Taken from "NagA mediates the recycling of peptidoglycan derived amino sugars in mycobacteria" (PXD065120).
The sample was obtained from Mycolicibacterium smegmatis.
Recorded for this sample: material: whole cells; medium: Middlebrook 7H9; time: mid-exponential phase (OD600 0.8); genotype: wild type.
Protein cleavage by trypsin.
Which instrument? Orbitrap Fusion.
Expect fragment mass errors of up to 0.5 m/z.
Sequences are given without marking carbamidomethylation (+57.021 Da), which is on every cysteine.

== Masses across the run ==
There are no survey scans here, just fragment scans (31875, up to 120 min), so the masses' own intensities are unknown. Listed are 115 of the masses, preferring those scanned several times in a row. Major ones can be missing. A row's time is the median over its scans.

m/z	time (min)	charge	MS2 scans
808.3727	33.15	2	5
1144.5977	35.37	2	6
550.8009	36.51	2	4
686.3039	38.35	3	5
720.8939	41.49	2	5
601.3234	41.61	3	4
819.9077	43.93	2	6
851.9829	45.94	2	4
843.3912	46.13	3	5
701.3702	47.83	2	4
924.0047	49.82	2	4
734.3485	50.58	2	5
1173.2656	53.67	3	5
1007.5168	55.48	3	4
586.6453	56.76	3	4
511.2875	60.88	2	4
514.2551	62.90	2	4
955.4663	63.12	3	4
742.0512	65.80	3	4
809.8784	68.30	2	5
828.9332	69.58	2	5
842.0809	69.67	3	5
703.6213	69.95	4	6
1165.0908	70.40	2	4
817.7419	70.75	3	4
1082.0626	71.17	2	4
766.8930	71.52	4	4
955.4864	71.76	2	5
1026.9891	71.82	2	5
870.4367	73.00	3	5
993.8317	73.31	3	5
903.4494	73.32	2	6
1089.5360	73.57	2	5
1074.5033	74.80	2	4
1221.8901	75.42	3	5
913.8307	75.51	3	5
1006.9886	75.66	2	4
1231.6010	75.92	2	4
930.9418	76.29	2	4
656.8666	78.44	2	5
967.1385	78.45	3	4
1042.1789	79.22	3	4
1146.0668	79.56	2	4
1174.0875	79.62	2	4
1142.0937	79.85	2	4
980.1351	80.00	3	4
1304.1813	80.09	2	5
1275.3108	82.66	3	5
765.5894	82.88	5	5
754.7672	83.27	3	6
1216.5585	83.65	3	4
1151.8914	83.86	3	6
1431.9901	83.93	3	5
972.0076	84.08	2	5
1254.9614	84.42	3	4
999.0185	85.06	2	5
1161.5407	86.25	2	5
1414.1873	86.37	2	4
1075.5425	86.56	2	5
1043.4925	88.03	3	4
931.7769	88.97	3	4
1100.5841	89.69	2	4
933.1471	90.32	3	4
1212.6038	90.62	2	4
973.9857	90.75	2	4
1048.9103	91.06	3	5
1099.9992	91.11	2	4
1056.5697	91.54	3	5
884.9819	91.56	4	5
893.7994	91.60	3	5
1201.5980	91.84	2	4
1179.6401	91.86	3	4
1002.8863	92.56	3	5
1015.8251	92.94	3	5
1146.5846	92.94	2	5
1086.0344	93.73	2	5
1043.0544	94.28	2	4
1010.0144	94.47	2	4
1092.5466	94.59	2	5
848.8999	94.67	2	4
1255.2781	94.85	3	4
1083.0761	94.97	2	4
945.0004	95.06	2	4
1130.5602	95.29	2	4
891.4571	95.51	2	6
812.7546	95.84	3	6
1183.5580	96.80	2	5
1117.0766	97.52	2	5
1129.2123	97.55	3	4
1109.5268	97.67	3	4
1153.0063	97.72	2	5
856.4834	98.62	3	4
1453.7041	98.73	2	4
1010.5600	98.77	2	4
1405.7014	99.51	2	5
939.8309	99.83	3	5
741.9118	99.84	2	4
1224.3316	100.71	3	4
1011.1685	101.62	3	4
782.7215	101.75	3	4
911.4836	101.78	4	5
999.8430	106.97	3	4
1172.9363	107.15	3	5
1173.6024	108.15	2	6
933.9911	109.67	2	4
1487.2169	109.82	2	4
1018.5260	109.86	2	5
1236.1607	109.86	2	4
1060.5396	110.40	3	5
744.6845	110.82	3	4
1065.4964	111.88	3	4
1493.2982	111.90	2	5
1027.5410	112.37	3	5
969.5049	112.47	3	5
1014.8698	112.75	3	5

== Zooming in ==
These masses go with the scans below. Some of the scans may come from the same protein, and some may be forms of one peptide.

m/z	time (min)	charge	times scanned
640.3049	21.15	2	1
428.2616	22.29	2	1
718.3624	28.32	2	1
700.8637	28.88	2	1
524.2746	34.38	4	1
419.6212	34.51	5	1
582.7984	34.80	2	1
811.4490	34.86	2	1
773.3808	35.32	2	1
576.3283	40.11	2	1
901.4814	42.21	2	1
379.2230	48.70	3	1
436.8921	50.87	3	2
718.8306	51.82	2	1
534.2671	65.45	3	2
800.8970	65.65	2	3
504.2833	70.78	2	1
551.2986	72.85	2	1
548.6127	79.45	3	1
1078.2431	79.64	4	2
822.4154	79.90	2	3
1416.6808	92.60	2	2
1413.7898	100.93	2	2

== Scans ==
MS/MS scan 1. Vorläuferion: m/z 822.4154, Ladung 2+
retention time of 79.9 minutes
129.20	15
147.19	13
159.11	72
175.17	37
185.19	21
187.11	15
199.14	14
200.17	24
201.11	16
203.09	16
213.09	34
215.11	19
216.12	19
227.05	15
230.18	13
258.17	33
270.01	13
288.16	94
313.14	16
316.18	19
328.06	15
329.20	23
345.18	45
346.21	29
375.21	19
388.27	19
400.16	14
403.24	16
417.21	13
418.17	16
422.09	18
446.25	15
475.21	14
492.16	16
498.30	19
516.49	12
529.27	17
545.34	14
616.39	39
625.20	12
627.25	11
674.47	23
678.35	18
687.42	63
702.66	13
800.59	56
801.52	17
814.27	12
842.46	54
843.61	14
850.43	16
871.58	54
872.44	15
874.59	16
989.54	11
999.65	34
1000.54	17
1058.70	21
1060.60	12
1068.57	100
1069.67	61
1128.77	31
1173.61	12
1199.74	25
Best match: VDTEAEQALAAAADIR (near certain)
Peak labels:
| m/z | ion |
|---|---|
| 175.17 | y1 |
| 403.24 | y3 |
| 545.34 | y5 |
| 616.39 | y6 |
| 687.42 | y7 |
| 800.59 | y8 |
| 871.58 | y9 |
| 999.65 | y10 |
| 1128.77 | y11 |
| 1199.74 | y12 |
| 215.11 | b2 |
| 316.18 | b3 |
| 498.30 | b5-H2O |
| 627.25 | b6-H2O |
| 187.11 | a2 |
| 417.21 | a4 |
| 288.16 | a3 or y2 |
| 801.52 | y8 M+1 |
| 872.44 | y9 M+1 |
| 1000.54 | y10 M+1 |

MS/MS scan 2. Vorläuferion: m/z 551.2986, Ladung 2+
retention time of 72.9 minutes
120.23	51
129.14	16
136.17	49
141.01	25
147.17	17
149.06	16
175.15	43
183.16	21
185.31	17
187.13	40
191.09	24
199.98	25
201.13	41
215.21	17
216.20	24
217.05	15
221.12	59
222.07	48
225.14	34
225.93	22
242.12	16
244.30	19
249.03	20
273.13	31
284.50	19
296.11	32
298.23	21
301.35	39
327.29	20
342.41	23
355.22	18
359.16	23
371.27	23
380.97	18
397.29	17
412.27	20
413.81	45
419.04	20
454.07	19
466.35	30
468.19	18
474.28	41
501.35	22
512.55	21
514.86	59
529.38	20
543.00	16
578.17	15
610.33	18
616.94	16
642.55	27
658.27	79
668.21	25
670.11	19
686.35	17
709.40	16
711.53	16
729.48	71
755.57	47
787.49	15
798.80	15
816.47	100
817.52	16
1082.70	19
Best match: GDLSAAIDALR (near certain)
Peak labels:
| m/z | ion |
|---|---|
| 175.15 | y1 |
| 359.16 | y3 |
| 474.28 | y4 |
| 658.27 | y6 |
| 729.48 | y7 |
| 816.47 | y8 |
| 355.22 | b4-H2O |
| 610.33 | b7-H2O |
| 817.52 | y8 M+1 |

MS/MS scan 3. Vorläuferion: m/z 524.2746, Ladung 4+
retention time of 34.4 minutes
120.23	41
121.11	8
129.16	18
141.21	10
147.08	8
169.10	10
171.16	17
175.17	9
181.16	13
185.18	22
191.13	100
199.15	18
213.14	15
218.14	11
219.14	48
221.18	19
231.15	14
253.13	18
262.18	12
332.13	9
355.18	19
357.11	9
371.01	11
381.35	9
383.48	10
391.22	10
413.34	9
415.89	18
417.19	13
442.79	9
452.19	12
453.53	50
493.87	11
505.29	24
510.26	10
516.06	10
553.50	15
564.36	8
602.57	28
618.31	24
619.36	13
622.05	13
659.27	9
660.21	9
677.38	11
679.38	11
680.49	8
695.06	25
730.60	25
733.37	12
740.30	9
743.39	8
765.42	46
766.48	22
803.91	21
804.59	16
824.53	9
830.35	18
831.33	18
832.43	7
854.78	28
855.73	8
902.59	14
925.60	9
Best match: AFAPTFAASAEKHPDVVHAK (near certain)
Peak labels:
| m/z | ion |
|---|---|
| 147.08 | y1 |
| 218.14 | y2 |
| 355.18 | y3 |
| 553.50 | y5 |
| 765.42 | y7 |
| 902.59 | y8 |
| 659.27 | y12++ |
| 695.06 | y13++ |
| 730.60 | y14++ |
| 803.91 | y15++ |
| 854.78 | y16++ |
| 219.14 | b2 |
| 191.13 | a2 |
| 262.18 | a3 |
| 120.23 | F immonium |
| 766.48 | y7 M+1 |

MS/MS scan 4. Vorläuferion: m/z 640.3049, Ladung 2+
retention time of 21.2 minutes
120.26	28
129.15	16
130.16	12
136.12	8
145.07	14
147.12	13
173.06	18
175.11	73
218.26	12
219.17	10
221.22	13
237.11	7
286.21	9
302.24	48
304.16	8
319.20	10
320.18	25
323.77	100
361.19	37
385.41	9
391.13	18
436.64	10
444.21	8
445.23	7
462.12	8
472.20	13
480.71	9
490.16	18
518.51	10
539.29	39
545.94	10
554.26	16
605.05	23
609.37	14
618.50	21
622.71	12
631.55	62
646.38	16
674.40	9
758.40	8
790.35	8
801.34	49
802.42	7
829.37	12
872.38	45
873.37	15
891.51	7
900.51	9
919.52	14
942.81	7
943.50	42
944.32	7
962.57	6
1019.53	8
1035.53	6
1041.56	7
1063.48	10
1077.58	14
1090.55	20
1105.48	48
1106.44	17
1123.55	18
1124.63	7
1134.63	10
Best match: ATFAAGDREGER (near certain)
Peak labels:
| m/z | ion |
|---|---|
| 175.11 | y1 |
| 304.16 | y2 |
| 361.19 | y3 |
| 490.16 | y4 |
| 646.38 | y5 |
| 480.71 | y9++ |
| 554.26 | y10++ |
| 605.05 | y11++ |
| 173.06 | b2 |
| 320.18 | b3 |
| 391.13 | b4 |
| 462.12 | b5 |
| 790.35 | b8 |
| 919.52 | b9 |
| 1105.48 | b11 |
| 286.21 | y2-H2O |
| 472.20 | y4-H2O |
| 801.34 | y7-NH3 |
| 872.38 | y8-NH3 |
| 302.24 | b3-H2O |
| 444.21 | b5-H2O |
| 145.07 | a2 |
| 891.51 | a9 |
| 631.55 | parent-H2O++ |
| 802.42 | y7-NH3 M+1 |
| 873.37 | y8-NH3 M+1 |
| 1106.44 | b11 M+1 |

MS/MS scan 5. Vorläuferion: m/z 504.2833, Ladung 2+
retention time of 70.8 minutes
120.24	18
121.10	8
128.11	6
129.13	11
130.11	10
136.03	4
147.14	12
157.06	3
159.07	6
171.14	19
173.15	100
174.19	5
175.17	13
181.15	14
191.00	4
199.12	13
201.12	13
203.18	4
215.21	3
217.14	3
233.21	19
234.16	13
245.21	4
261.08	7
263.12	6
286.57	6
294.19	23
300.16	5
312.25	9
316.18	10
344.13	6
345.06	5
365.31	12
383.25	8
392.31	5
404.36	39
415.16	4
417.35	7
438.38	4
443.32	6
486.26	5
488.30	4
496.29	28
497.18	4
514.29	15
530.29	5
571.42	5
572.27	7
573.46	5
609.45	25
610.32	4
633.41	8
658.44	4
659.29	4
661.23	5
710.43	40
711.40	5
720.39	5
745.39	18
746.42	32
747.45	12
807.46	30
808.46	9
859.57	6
Best match: SIPTLMAFK (near certain)
Peak labels:
| m/z | ion |
|---|---|
| 147.14 | y1 |
| 294.19 | y2 |
| 365.31 | y3 |
| 496.29 | y4 |
| 609.45 | y5 |
| 710.43 | y6 |
| 807.46 | y7 |
| 404.36 | y7++ |
| 201.12 | b2 |
| 129.13 | y1-H2O |
| 173.15 | a2 |
| 120.24 | F immonium |
| 497.18 | y4 M+1 |
| 610.32 | y5 M+1 |
| 711.40 | y6 M+1 |
| 808.46 | y7 M+1 |

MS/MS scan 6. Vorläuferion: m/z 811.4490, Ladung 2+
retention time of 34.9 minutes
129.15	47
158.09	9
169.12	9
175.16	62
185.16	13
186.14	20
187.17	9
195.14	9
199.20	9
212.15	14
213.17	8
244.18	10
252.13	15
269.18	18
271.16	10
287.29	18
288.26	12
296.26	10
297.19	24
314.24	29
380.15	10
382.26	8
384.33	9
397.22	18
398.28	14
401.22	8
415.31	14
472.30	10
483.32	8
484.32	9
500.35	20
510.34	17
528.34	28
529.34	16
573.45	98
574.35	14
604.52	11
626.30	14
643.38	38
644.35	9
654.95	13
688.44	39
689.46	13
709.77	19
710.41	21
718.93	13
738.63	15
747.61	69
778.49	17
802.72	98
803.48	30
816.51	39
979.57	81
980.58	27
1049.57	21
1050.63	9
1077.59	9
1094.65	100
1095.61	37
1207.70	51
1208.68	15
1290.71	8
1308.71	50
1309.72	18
Best match: KGQTIDYKDTALLR (near certain)
Peak labels:
| m/z | ion |
|---|---|
| 175.16 | y1 |
| 288.26 | y2 |
| 401.22 | y3 |
| 472.30 | y4 |
| 573.45 | y5 |
| 688.44 | y6 |
| 816.51 | y7 |
| 979.57 | y8 |
| 1094.65 | y9 |
| 1207.70 | y10 |
| 604.52 | y10++ |
| 1308.71 | y11 |
| 654.95 | y11++ |
| 718.93 | y12++ |
| 747.61 | y13++ |
| 186.14 | b2 |
| 314.24 | b3 |
| 415.31 | b4 |
| 528.34 | b5 |
| 643.38 | b6 |
| 1049.57 | b9 |
| 271.16 | y2-NH3 |
| 384.33 | y3-NH3 |
| 1077.59 | y9-NH3 |
| 1290.71 | y11-H2O |
| 169.12 | b2-NH3 |
| 296.26 | b3-H2O |
| 297.19 | b3-NH3 |
| 397.22 | b4-H2O |
| 510.34 | b5-H2O |
| 626.30 | b6-NH3 |
| 500.35 | a5 |
| 778.49 | a7 |
| 158.09 | a2 or y1-NH3 |
| 802.72 | parent-H2O++ |
| 574.35 | y5 M+1 |
| 644.35 | b6 M+1 |
| 689.46 | y6 M+1 |
| 980.58 | y8 M+1 |
| 1050.63 | b9 M+1 |
| 1095.61 | y9 M+1 |
| 1208.68 | y10 M+1 |
| 1309.72 | y11 M+1 |

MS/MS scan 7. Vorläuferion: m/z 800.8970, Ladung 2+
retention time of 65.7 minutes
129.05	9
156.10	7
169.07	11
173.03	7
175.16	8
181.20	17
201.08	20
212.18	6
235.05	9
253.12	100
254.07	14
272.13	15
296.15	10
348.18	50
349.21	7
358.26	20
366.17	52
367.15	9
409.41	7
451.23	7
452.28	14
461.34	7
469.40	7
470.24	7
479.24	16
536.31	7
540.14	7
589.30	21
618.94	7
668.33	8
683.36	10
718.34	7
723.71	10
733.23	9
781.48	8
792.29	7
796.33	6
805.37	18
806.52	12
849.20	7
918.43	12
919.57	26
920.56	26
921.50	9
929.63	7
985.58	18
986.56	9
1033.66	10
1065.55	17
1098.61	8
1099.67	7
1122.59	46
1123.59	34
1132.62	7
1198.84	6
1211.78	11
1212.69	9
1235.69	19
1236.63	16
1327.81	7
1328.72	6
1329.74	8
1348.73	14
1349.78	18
Best match: HDLLGFLSEGGYRH (near certain)
Peak labels:
| m/z | ion |
|---|---|
| 156.10 | y1 |
| 589.30 | y5 |
| 718.34 | y6 |
| 805.37 | y7 |
| 918.43 | y8 |
| 1065.55 | y9 |
| 1122.59 | y10 |
| 1235.69 | y11 |
| 1348.73 | y12 |
| 253.12 | b2 |
| 366.17 | b3 |
| 479.24 | b4 |
| 536.31 | b5 |
| 683.36 | b6 |
| 796.33 | b7 |
| 235.05 | b2-H2O |
| 348.18 | b3-H2O |
| 461.34 | b4-H2O |
| 1098.61 | a11 |
| 367.15 | b3 M+1 |
| 1123.59 | y10 M+1 |
| 1236.63 | y11 M+1 |

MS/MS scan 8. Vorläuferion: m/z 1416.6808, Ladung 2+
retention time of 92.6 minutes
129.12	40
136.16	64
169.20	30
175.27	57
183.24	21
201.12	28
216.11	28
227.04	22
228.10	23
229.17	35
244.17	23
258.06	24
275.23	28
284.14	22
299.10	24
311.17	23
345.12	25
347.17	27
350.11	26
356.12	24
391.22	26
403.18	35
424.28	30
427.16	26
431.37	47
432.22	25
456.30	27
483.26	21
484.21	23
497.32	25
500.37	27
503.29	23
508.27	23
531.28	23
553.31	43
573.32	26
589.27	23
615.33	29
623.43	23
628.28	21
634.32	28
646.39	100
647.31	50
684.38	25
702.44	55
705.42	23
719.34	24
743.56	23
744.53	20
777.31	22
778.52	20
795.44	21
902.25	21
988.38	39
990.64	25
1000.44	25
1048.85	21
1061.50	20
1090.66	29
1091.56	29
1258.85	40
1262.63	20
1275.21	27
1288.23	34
Best match: EYGVSQMPVVGAEPPVMAGEVAGSVSER (very likely)
Peak labels:
| m/z | ion |
|---|---|
| 175.27 | y1 |
| 391.22 | y3 |
| 634.32 | y6 |
| 705.42 | y7 |
| 990.64 | y10 |
| 1061.50 | y11 |
| 743.56 | y15++ |
| 350.11 | b3 |
| 795.44 | b7 |
| 1090.66 | b10 |
| 275.23 | b2-H2O |
| 431.37 | b4-H2O |
| 646.39 | b6-H2O |
| 777.31 | b7-H2O |
| 508.27 | a5 |
| 136.16 | Y immonium |
| 647.31 | b6-H2O M+1 |

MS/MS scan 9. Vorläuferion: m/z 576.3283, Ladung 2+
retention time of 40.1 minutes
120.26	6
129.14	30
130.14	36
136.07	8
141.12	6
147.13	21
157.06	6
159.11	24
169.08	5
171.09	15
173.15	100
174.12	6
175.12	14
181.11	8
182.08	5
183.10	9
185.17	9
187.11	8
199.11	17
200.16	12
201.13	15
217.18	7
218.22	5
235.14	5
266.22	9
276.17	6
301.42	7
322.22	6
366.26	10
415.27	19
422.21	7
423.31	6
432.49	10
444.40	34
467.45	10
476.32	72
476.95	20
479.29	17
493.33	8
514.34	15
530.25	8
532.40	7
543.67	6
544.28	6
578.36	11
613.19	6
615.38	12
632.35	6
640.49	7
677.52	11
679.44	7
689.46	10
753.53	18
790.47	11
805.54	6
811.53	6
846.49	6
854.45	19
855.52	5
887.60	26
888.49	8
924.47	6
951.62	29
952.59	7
Relative to scan 5, this peptide measures about 144.09 Da heavier. Recurring here: scan 5's b2 and y1. Shifted by that mass: scan 5's y4 to 640.49 (y5 here), y5 to 753.53 (y6 here), y6 to 854.45 (y7 here), y7 to 951.62 (y8 here).
Best match: SIPTLM[+15.9949]AFKK (near certain)
Peak labels:
| m/z | ion |
|---|---|
| 147.13 | y1 |
| 422.21 | y3 |
| 493.33 | y4 |
| 640.49 | y5 |
| 753.53 | y6 |
| 854.45 | y7 |
| 951.62 | y8 |
| 201.13 | b2 |
| 129.14 | y1-H2O |
| 130.14 | y1-NH3 |
| 467.45 | y8-H2O++ |
| 183.10 | b2-H2O |
| 173.15 | a2 |
| 476.32 | y8++ or y4-NH3 |
| 855.52 | y7 M+1 |
| 952.59 | y8 M+1 |

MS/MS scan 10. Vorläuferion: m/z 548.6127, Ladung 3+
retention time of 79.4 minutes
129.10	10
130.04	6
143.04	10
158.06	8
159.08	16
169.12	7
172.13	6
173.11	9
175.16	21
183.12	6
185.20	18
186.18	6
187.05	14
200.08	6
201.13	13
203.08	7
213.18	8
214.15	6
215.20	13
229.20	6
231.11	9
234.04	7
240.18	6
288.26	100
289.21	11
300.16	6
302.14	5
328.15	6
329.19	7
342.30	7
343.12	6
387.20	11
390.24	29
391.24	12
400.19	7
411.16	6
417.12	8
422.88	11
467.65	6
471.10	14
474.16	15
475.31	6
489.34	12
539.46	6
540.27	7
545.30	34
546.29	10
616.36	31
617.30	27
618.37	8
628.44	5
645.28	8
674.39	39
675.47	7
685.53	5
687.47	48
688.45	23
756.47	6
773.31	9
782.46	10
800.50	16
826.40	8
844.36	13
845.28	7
The same neutral mass as scan 1, at another charge and at about the same time. The peaks in common include that scan's b2, y1, y5, y6, y7 and y8.
Best match: VDTEAEQALAAAADIR (near certain)
Peak labels:
| m/z | ion |
|---|---|
| 175.16 | y1 |
| 288.26 | y2 |
| 474.16 | y4 |
| 545.30 | y5 |
| 616.36 | y6 |
| 687.47 | y7 |
| 800.50 | y8 |
| 215.20 | b2 |
| 645.28 | b6 |
| 844.36 | b8 |
| 422.88 | b8++ |
| 782.46 | y8-H2O |
| 826.40 | b8-H2O |
| 187.05 | a2 |
| 773.31 | b7 or y15++ |
| 475.31 | y4 M+1 |
| 546.29 | y5 M+1 |
| 688.45 | y7 M+1 |
| 845.28 | b8 M+1 |

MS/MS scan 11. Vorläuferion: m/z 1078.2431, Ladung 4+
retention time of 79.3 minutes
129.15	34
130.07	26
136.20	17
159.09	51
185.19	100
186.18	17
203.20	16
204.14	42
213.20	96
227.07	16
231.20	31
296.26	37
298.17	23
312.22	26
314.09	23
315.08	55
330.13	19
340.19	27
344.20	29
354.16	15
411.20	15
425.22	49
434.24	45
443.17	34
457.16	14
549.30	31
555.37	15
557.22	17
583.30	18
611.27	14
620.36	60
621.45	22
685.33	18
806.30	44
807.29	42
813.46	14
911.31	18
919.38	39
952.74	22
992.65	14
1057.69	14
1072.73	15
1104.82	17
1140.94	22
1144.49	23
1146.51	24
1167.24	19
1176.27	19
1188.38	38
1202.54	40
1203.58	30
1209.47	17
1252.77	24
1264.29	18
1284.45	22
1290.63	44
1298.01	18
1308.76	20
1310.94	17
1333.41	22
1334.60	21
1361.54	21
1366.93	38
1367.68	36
Best match: LVTEIEGAWKPDQYSNQM[+15.9949]GPESHYETTGPEIWADTEGK (very likely)
Peak labels:
| m/z | ion |
|---|---|
| 204.14 | y2 |
| 434.24 | y4 |
| 549.30 | y5 |
| 620.36 | y6 |
| 806.30 | y7 |
| 919.38 | y8 |
| 1202.54 | y11 |
| 1176.27 | y21++ |
| 1104.82 | y29+++ |
| 1209.47 | y32+++ |
| 1366.93 | y36+++ |
| 213.20 | b2 |
| 314.09 | b3 |
| 443.17 | b4 |
| 685.33 | b6 |
| 813.46 | b8 |
| 129.15 | y1-H2O |
| 425.22 | b4-H2O |
| 185.19 | a2 |
| 136.20 | Y immonium |
| 159.09 | W immonium |
| 621.45 | y6 M+1 |
| 1203.58 | y11 M+1 |

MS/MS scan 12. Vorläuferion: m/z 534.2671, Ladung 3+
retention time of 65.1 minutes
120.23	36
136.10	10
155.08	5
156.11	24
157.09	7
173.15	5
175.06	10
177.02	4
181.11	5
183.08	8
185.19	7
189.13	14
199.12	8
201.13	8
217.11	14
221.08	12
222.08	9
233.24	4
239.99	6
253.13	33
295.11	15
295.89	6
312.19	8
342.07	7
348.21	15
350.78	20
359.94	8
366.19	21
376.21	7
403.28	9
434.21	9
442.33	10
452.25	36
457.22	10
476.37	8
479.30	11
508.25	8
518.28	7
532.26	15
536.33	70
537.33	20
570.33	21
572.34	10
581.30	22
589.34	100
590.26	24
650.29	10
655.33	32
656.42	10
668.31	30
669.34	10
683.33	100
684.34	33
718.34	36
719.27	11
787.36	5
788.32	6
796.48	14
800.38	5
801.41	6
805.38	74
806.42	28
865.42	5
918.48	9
Same neutral mass as scan 7, in a different charge state. The peaks in common include scan 7's b5, b6, b7, y1, y5, y6, y7 and y8.
Best match: HDLLGFLSEGGYRH (near certain)
Peak labels:
| m/z | ion |
|---|---|
| 156.11 | y1 |
| 312.19 | y2 |
| 532.26 | y4 |
| 589.34 | y5 |
| 718.34 | y6 |
| 359.94 | y6++ |
| 805.38 | y7 |
| 403.28 | y7++ |
| 918.48 | y8 |
| 253.13 | b2 |
| 366.19 | b3 |
| 479.30 | b4 |
| 536.33 | b5 |
| 683.33 | b6 |
| 796.48 | b7 |
| 442.33 | b8++ |
| 457.22 | y3-H2O |
| 787.36 | y7-H2O |
| 788.32 | y7-NH3 |
| 348.21 | b3-H2O |
| 518.28 | b5-H2O |
| 865.42 | b8-H2O |
| 295.11 | y2-NH3 or y5++ |
| 120.23 | F immonium |
| 136.10 | Y immonium |
| 537.33 | b5 M+1 |
| 590.26 | y5 M+1 |
| 684.34 | b6 M+1 |
| 719.27 | y6 M+1 |
| 806.42 | y7 M+1 |

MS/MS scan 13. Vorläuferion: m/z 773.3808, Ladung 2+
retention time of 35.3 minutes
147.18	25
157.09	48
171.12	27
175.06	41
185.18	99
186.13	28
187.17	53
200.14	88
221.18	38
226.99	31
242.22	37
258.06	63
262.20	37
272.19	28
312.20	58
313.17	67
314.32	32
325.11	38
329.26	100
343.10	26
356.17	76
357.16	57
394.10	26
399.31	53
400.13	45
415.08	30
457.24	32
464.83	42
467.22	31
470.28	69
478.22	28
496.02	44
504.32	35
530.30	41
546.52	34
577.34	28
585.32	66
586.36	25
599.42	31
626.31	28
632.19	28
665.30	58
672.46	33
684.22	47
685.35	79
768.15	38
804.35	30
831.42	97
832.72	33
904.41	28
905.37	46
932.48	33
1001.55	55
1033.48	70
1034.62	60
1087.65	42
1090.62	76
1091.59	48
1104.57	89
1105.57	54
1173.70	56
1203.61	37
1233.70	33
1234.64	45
Best match: LAQEATTFVDAHDK (near certain)
Peak labels:
| m/z | ion |
|---|---|
| 147.18 | y1 |
| 262.20 | y2 |
| 399.31 | y3 |
| 470.28 | y4 |
| 585.32 | y5 |
| 684.22 | y6 |
| 831.42 | y7 |
| 932.48 | y8 |
| 1033.48 | y9 |
| 1104.57 | y10 |
| 1233.70 | y11 |
| 185.18 | b2 |
| 313.17 | b3 |
| 157.09 | a2 |
| 1105.57 | y10 M+1 |

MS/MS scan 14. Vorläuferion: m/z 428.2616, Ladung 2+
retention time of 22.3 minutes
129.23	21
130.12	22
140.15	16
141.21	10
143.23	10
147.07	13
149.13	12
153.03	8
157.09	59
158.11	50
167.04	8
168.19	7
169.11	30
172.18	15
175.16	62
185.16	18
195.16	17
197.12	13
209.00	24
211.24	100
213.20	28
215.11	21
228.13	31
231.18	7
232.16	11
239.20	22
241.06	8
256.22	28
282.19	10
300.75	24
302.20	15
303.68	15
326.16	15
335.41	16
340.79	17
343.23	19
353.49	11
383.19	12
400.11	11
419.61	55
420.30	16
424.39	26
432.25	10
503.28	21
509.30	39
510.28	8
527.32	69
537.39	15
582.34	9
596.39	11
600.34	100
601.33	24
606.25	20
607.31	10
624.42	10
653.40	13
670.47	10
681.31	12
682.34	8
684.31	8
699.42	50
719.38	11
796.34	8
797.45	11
Best match: RVPALSGR (near certain)
Peak labels:
| m/z | ion |
|---|---|
| 175.16 | y1 |
| 232.16 | y2 |
| 432.25 | y4 |
| 503.28 | y5 |
| 600.34 | y6 |
| 300.75 | y6++ |
| 699.42 | y7 |
| 256.22 | b2 |
| 537.39 | b5 |
| 624.42 | b6 |
| 157.09 | y1-H2O |
| 215.11 | y2-NH3 |
| 302.20 | y3-NH3 |
| 582.34 | y6-H2O |
| 239.20 | b2-NH3 |
| 129.23 | a1 |
| 228.13 | a2 |
| 419.61 | parent-H2O++ |
| 601.33 | y6 M+1 |

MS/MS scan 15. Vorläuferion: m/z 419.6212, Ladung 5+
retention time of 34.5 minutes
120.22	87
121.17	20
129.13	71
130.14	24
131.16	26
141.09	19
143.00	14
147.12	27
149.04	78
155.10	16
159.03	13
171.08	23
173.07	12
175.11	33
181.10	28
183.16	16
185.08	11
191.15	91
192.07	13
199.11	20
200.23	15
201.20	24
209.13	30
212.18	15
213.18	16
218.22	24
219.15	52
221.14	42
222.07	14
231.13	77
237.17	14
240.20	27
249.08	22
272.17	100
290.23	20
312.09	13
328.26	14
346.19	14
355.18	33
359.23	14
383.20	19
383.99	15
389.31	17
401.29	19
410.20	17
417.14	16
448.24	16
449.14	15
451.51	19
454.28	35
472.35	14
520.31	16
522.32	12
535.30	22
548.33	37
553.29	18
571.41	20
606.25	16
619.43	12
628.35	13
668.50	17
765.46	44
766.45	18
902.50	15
The same neutral mass as scan 3, in a different charge state and at about the same time. Recurring here: that scan's b2, y1, y2, y3, y5, y7 and y8.
Best match: AFAPTFAASAEKHPDVVHAK (near certain)
Peak labels:
| m/z | ion |
|---|---|
| 147.12 | y1 |
| 218.22 | y2 |
| 355.18 | y3 |
| 454.28 | y4 |
| 553.29 | y5 |
| 668.50 | y6 |
| 765.46 | y7 |
| 383.20 | y7++ |
| 902.50 | y8 |
| 219.15 | b2 |
| 290.23 | b3 |
| 129.13 | y1-H2O |
| 272.17 | b3-H2O |
| 191.15 | a2 |
| 359.23 | a4 |
| 201.20 | y2-NH3 or b2-H2O |
| 120.22 | F immonium |
| 766.45 | y7 M+1 |

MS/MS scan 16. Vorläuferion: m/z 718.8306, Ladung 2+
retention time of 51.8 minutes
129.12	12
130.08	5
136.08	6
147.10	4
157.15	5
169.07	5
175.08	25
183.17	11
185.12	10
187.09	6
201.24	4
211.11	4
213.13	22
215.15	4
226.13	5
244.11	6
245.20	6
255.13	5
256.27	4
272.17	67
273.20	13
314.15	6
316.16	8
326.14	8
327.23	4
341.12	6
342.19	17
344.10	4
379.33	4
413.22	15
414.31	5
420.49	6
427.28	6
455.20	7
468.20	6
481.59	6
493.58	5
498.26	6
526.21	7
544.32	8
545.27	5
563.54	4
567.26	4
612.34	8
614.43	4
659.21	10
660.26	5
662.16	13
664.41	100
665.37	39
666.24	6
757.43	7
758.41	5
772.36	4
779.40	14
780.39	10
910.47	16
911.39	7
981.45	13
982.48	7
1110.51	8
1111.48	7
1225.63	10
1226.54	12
Best match: LPDEAMDPSAAYR picked at isotope +1 (very likely)
Peak labels:
| m/z | ion |
|---|---|
| 175.08 | y1 |
| 567.26 | y5 |
| 664.41 | y6 |
| 779.40 | y7 |
| 910.47 | y8 |
| 981.45 | y9 |
| 1110.51 | y10 |
| 1225.63 | y11 |
| 662.16 | y12++ |
| 211.11 | b2 |
| 326.14 | b3 |
| 455.20 | b4 |
| 526.21 | b5 |
| 772.36 | b7 |
| 157.15 | y1-H2O |
| 183.17 | a2 |
| 427.28 | a4 |
| 498.26 | a5 |
| 136.08 | Y immonium |
| 665.37 | y6 M+1 |
| 911.39 | y8 M+1 |
| 982.48 | y9 M+1 |
| 1111.48 | y10 M+1 |

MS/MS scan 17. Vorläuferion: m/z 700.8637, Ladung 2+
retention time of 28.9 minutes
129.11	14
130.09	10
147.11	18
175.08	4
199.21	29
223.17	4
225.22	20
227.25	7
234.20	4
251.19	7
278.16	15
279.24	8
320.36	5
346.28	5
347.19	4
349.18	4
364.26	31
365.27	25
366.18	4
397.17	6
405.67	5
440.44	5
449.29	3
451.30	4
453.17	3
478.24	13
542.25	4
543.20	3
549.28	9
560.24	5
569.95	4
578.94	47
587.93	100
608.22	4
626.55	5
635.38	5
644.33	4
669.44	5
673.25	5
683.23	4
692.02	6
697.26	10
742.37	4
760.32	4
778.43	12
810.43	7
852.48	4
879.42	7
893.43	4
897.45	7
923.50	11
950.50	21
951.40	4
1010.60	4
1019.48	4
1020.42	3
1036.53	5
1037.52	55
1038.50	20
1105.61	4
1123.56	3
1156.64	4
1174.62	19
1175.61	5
Best match: IIHSGDTQALSMK (near certain)
Peak labels:
| m/z | ion |
|---|---|
| 147.11 | y1 |
| 278.16 | y2 |
| 478.24 | y4 |
| 549.28 | y5 |
| 778.43 | y7 |
| 893.43 | y8 |
| 950.50 | y9 |
| 1037.52 | y10 |
| 1174.62 | y11 |
| 587.93 | y11++ |
| 644.33 | y12++ |
| 227.25 | b2 |
| 364.26 | b3 |
| 451.30 | b4 |
| 852.48 | b8 |
| 923.50 | b9 |
| 1036.53 | b10 |
| 1123.56 | b11 |
| 129.11 | y1-H2O |
| 1156.64 | y11-H2O |
| 578.94 | y11-H2O++ |
| 346.28 | b3-H2O |
| 1105.61 | b11-H2O |
| 199.21 | a2 |
| 692.02 | parent-H2O++ |
| 951.40 | y9 M+1 |
| 1038.50 | y10 M+1 |
| 1175.61 | y11 M+1 |

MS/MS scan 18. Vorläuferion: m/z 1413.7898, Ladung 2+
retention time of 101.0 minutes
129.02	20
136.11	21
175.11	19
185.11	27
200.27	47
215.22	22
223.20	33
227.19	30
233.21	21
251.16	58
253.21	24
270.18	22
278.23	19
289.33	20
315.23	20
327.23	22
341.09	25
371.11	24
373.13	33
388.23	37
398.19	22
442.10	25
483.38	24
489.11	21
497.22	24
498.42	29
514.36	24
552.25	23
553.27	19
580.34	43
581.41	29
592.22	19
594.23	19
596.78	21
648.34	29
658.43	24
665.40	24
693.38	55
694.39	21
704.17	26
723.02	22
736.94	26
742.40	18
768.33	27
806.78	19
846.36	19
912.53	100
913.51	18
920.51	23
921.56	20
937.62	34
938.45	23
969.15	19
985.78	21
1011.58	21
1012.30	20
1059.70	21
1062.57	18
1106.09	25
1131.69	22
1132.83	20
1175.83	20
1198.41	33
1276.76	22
Best match: HISELIGNTPLVQLNSVVPEGAGLVAAK (very likely)
Peak labels:
| m/z | ion |
|---|---|
| 289.33 | y3 |
| 388.23 | y4 |
| 912.53 | y10 |
| 1011.58 | y11 |
| 251.16 | b2 |
| 580.34 | b5 |
| 693.38 | b6 |
| 1062.57 | b10 |
| 129.02 | y1-H2O |
| 200.27 | y2-H2O |
| 483.38 | y5-H2O |
| 233.21 | b2-H2O |
| 846.36 | b8-H2O |
| 223.20 | a2 |
| 552.25 | a5 |
| 665.40 | a6 |
| 694.39 | b6 M+1 |
| 913.51 | y10 M+1 |

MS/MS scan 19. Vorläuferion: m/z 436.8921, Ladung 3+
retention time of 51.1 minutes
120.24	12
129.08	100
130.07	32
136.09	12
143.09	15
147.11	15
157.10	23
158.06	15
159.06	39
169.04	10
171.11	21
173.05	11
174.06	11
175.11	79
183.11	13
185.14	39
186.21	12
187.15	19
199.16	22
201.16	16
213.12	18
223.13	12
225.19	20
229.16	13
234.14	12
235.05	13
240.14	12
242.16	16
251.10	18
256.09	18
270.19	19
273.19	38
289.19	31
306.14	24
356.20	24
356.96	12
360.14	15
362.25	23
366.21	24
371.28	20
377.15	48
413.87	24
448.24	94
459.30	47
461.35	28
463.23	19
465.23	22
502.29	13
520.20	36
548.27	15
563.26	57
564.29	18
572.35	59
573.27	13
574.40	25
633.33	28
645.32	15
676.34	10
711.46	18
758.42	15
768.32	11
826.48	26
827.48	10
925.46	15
Best match: IKEFDIDAAMR (near certain)
Peak labels:
| m/z | ion |
|---|---|
| 175.11 | y1 |
| 306.14 | y2 |
| 377.15 | y3 |
| 448.24 | y4 |
| 563.26 | y5 |
| 676.34 | y6 |
| 242.16 | b2 |
| 371.28 | b3 |
| 633.33 | b5 |
| 502.29 | b9++ |
| 157.10 | y1-H2O |
| 360.14 | y3-NH3 |
| 225.19 | b2-NH3 |
| 564.29 | y5 M+1 |

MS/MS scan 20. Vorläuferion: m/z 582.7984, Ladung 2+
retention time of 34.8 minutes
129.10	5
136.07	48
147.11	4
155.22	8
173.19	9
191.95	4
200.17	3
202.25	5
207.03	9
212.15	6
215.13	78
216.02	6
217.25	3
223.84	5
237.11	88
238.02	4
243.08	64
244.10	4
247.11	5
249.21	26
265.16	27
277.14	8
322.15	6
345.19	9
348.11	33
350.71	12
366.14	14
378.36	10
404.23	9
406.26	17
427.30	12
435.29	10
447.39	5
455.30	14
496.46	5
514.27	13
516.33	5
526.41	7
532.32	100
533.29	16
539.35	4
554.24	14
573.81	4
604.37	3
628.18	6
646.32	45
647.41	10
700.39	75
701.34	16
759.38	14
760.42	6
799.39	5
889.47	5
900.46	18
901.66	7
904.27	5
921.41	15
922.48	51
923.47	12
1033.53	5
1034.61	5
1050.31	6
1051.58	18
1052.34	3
Best match: IEYLNPGGSSK (near certain)
Peak labels:
| m/z | ion |
|---|---|
| 147.11 | y1 |
| 435.29 | y5 |
| 532.32 | y6 |
| 646.32 | y7 |
| 759.38 | y8 |
| 922.48 | y9 |
| 1051.58 | y10 |
| 526.41 | y10++ |
| 243.08 | b2 |
| 406.26 | b3 |
| 129.10 | y1-H2O |
| 514.27 | y6-H2O |
| 1033.53 | y10-H2O |
| 215.13 | a2 |
| 378.36 | y4 or a3 |
| 573.81 | parent-H2O++ |
| 136.07 | Y immonium |
| 533.29 | y6 M+1 |
| 647.41 | y7 M+1 |
| 760.42 | y8 M+1 |
| 923.47 | y9 M+1 |

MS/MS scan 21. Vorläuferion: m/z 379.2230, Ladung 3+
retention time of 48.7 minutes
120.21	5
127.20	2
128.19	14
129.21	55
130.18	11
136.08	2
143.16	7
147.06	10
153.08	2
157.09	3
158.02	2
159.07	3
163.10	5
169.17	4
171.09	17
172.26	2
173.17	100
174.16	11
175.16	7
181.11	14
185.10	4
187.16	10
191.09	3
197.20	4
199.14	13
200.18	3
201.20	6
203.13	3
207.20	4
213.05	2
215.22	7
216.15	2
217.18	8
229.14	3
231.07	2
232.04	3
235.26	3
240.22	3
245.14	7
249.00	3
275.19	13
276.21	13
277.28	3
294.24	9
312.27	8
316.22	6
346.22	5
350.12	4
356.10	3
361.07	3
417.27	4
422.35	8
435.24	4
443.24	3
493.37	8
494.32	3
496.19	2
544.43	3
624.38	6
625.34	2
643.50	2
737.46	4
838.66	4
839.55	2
Against scan 9, the neutral mass is about 15.99 Da lighter. Shared peaks include scan 9's b2, y1, y3 and y4. Moved by the same mass: scan 9's y5 to 624.38, y6 to 737.46, y7 to 838.66.
Best match: SIPTLMAFKK (near certain)
Peak labels:
| m/z | ion |
|---|---|
| 147.06 | y1 |
| 275.19 | y2 |
| 422.35 | y3 |
| 493.37 | y4 |
| 624.38 | y5 |
| 737.46 | y6 |
| 838.66 | y7 |
| 201.20 | b2 |
| 643.50 | b6 |
| 129.21 | y1-H2O |
| 173.17 | a2 |
| 120.21 | F immonium |
| 839.55 | y7 M+1 |

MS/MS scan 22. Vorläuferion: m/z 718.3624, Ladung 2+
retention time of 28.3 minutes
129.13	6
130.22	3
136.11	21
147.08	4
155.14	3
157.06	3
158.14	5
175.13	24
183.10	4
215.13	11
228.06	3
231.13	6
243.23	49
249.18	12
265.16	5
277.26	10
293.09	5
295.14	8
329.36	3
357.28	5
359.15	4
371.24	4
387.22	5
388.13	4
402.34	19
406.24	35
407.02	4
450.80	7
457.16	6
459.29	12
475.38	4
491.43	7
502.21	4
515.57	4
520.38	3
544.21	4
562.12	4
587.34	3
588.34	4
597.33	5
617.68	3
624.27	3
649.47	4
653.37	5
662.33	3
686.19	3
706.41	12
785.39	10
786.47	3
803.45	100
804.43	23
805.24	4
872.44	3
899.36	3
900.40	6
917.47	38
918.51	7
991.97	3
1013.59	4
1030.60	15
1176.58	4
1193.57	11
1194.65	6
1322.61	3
Against scan 20, the neutral mass is about 271.13 Da heavier. Shared peaks include scan 20's b2 and b3. Moved by the same mass: scan 20's y5 to 706.41 (y7 here), y6 to 803.45 (y8 here), y7 to 917.47 (y9 here), y8 to 1030.60 (y10 here), y9 to 1193.57 (y11 here).
Best match: IEYLNPGGSSKDR (near certain)
Peak labels:
| m/z | ion |
|---|---|
| 175.13 | y1 |
| 649.47 | y6 |
| 706.41 | y7 |
| 803.45 | y8 |
| 402.34 | y8++ |
| 917.47 | y9 |
| 459.29 | y9++ |
| 1030.60 | y10 |
| 1193.57 | y11 |
| 597.33 | y11++ |
| 1322.61 | y12 |
| 243.23 | b2 |
| 406.24 | b3 |
| 157.06 | y1-H2O |
| 158.14 | y1-NH3 |
| 785.39 | y8-H2O |
| 900.40 | y9-NH3 |
| 1013.59 | y10-NH3 |
| 1176.58 | y11-NH3 |
| 215.13 | a2 |
| 491.43 | a4 |
| 136.11 | Y immonium |
| 804.43 | y8 M+1 |
| 918.51 | y9 M+1 |
| 1194.65 | y11 M+1 |

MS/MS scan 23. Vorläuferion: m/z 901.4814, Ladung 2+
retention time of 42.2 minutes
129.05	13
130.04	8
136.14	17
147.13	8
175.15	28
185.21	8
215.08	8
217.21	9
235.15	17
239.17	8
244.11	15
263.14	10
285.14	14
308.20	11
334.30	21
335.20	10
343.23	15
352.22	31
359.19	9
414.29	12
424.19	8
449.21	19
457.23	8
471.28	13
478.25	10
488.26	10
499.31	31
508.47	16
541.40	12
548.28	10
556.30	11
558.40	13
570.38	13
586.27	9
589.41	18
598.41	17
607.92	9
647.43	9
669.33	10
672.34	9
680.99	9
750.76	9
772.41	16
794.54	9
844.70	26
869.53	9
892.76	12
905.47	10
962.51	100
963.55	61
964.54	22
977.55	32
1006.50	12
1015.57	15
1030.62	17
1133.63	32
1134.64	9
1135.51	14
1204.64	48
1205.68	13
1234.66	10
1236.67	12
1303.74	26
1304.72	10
Best match: ITHFVAGVGTGGTITGTGR (very likely)
Peak labels:
| m/z | ion |
|---|---|
| 175.15 | y1 |
| 977.55 | y11 |
| 1133.63 | y13 |
| 1204.64 | y14 |
| 1303.74 | y15 |
| 794.54 | y17++ |
| 352.22 | b3 |
| 499.31 | b4 |
| 598.41 | b5 |
| 669.33 | b6 |
| 334.30 | b3-H2O |
| 471.28 | a4 |
| 570.38 | a5 |
| 892.76 | parent-H2O++ |
| 1134.64 | y13 M+1 |
| 1205.68 | y14 M+1 |
| 1304.72 | y15 M+1 |

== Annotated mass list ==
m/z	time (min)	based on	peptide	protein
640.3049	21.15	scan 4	ATFAAGDREGER	Uncharacterized protein (I7FCE3)
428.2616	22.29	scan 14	RVPALSGR	DUF58 domain-containing protein (I7G8K6)
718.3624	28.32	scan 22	IEYLNPGGSSKDR	Cystathionine beta-synthase (A0R2X8)
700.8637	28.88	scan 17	IIHSGDTQALSMK	Uncharacterized protein (I7FCE3)
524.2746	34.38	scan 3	AFAPTFAASAEKHPDVVHAK	trx
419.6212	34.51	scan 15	AFAPTFAASAEKHPDVVHAK	trx
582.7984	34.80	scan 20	IEYLNPGGSSK	Cystathionine beta-synthase (A0R2X8)
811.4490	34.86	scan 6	KGQTIDYKDTALLR	rpsR2
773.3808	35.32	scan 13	LAQEATTFVDAHDK	Uncharacterized protein (I7FCE3)
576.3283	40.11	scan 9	SIPTLM[+15.9949]AFKK	trx
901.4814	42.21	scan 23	ITHFVAGVGTGGTITGTGR	Cystathionine beta-synthase (A0R2X8)
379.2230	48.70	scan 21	SIPTLMAFKK	trx
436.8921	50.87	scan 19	IKEFDIDAAMR	trx
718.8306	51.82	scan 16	LPDEAMDPSAAYR picked at isotope +1	gadB
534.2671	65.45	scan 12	HDLLGFLSEGGYRH	Cystathionine beta-synthase (A0R2X8)
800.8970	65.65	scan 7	HDLLGFLSEGGYRH	Cystathionine beta-synthase (A0R2X8)
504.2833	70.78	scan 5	SIPTLMAFK	trx
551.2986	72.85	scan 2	GDLSAAIDALR	DUF58 domain-containing protein (I7G8K6)
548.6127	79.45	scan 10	VDTEAEQALAAAADIR	trx
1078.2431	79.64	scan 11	LVTEIEGAWKPDQYSNQM[+15.9949]GPESHYETTGPEIWADTEGK	Cystathionine beta-synthase (A0R2X8)
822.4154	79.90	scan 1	VDTEAEQALAAAADIR	trx
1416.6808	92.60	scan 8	EYGVSQMPVVGAEPPVMAGEVAGSVSER	Cystathionine beta-synthase (A0R2X8)
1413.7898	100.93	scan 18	HISELIGNTPLVQLNSVVPEGAGLVAAK	Cystathionine beta-synthase (A0R2X8)

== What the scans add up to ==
- Scans 1, 3, 5, 9, 10, 15, 19 and 21: 5 peptides of Thioredoxin (trx, A0QX15). These scans cover residues 35-80 and 103-113 of its 124 residues.
- Scans 2 and 14: 2 peptides of DUF58 domain-containing protein (MSMEI_3067, I7G8K6). These scans cover residues 150-157 and 179-189 of its 315 residues.
- Scans 4, 13 and 17: 3 peptides of Uncharacterized protein (MSMEI_0076, I7FCE3). These scans cover residues 55-66, 142-154 and 210-223 of its 520 residues.
- Scans 7, 8, 11, 12, 18, 20, 22 and 23: 7 peptides of Cystathionine beta-synthase (MSMEG_5270, A0R2X8). These scans cover residues 6-46, 135-191, 361-388 and 450-463 of its 463 residues.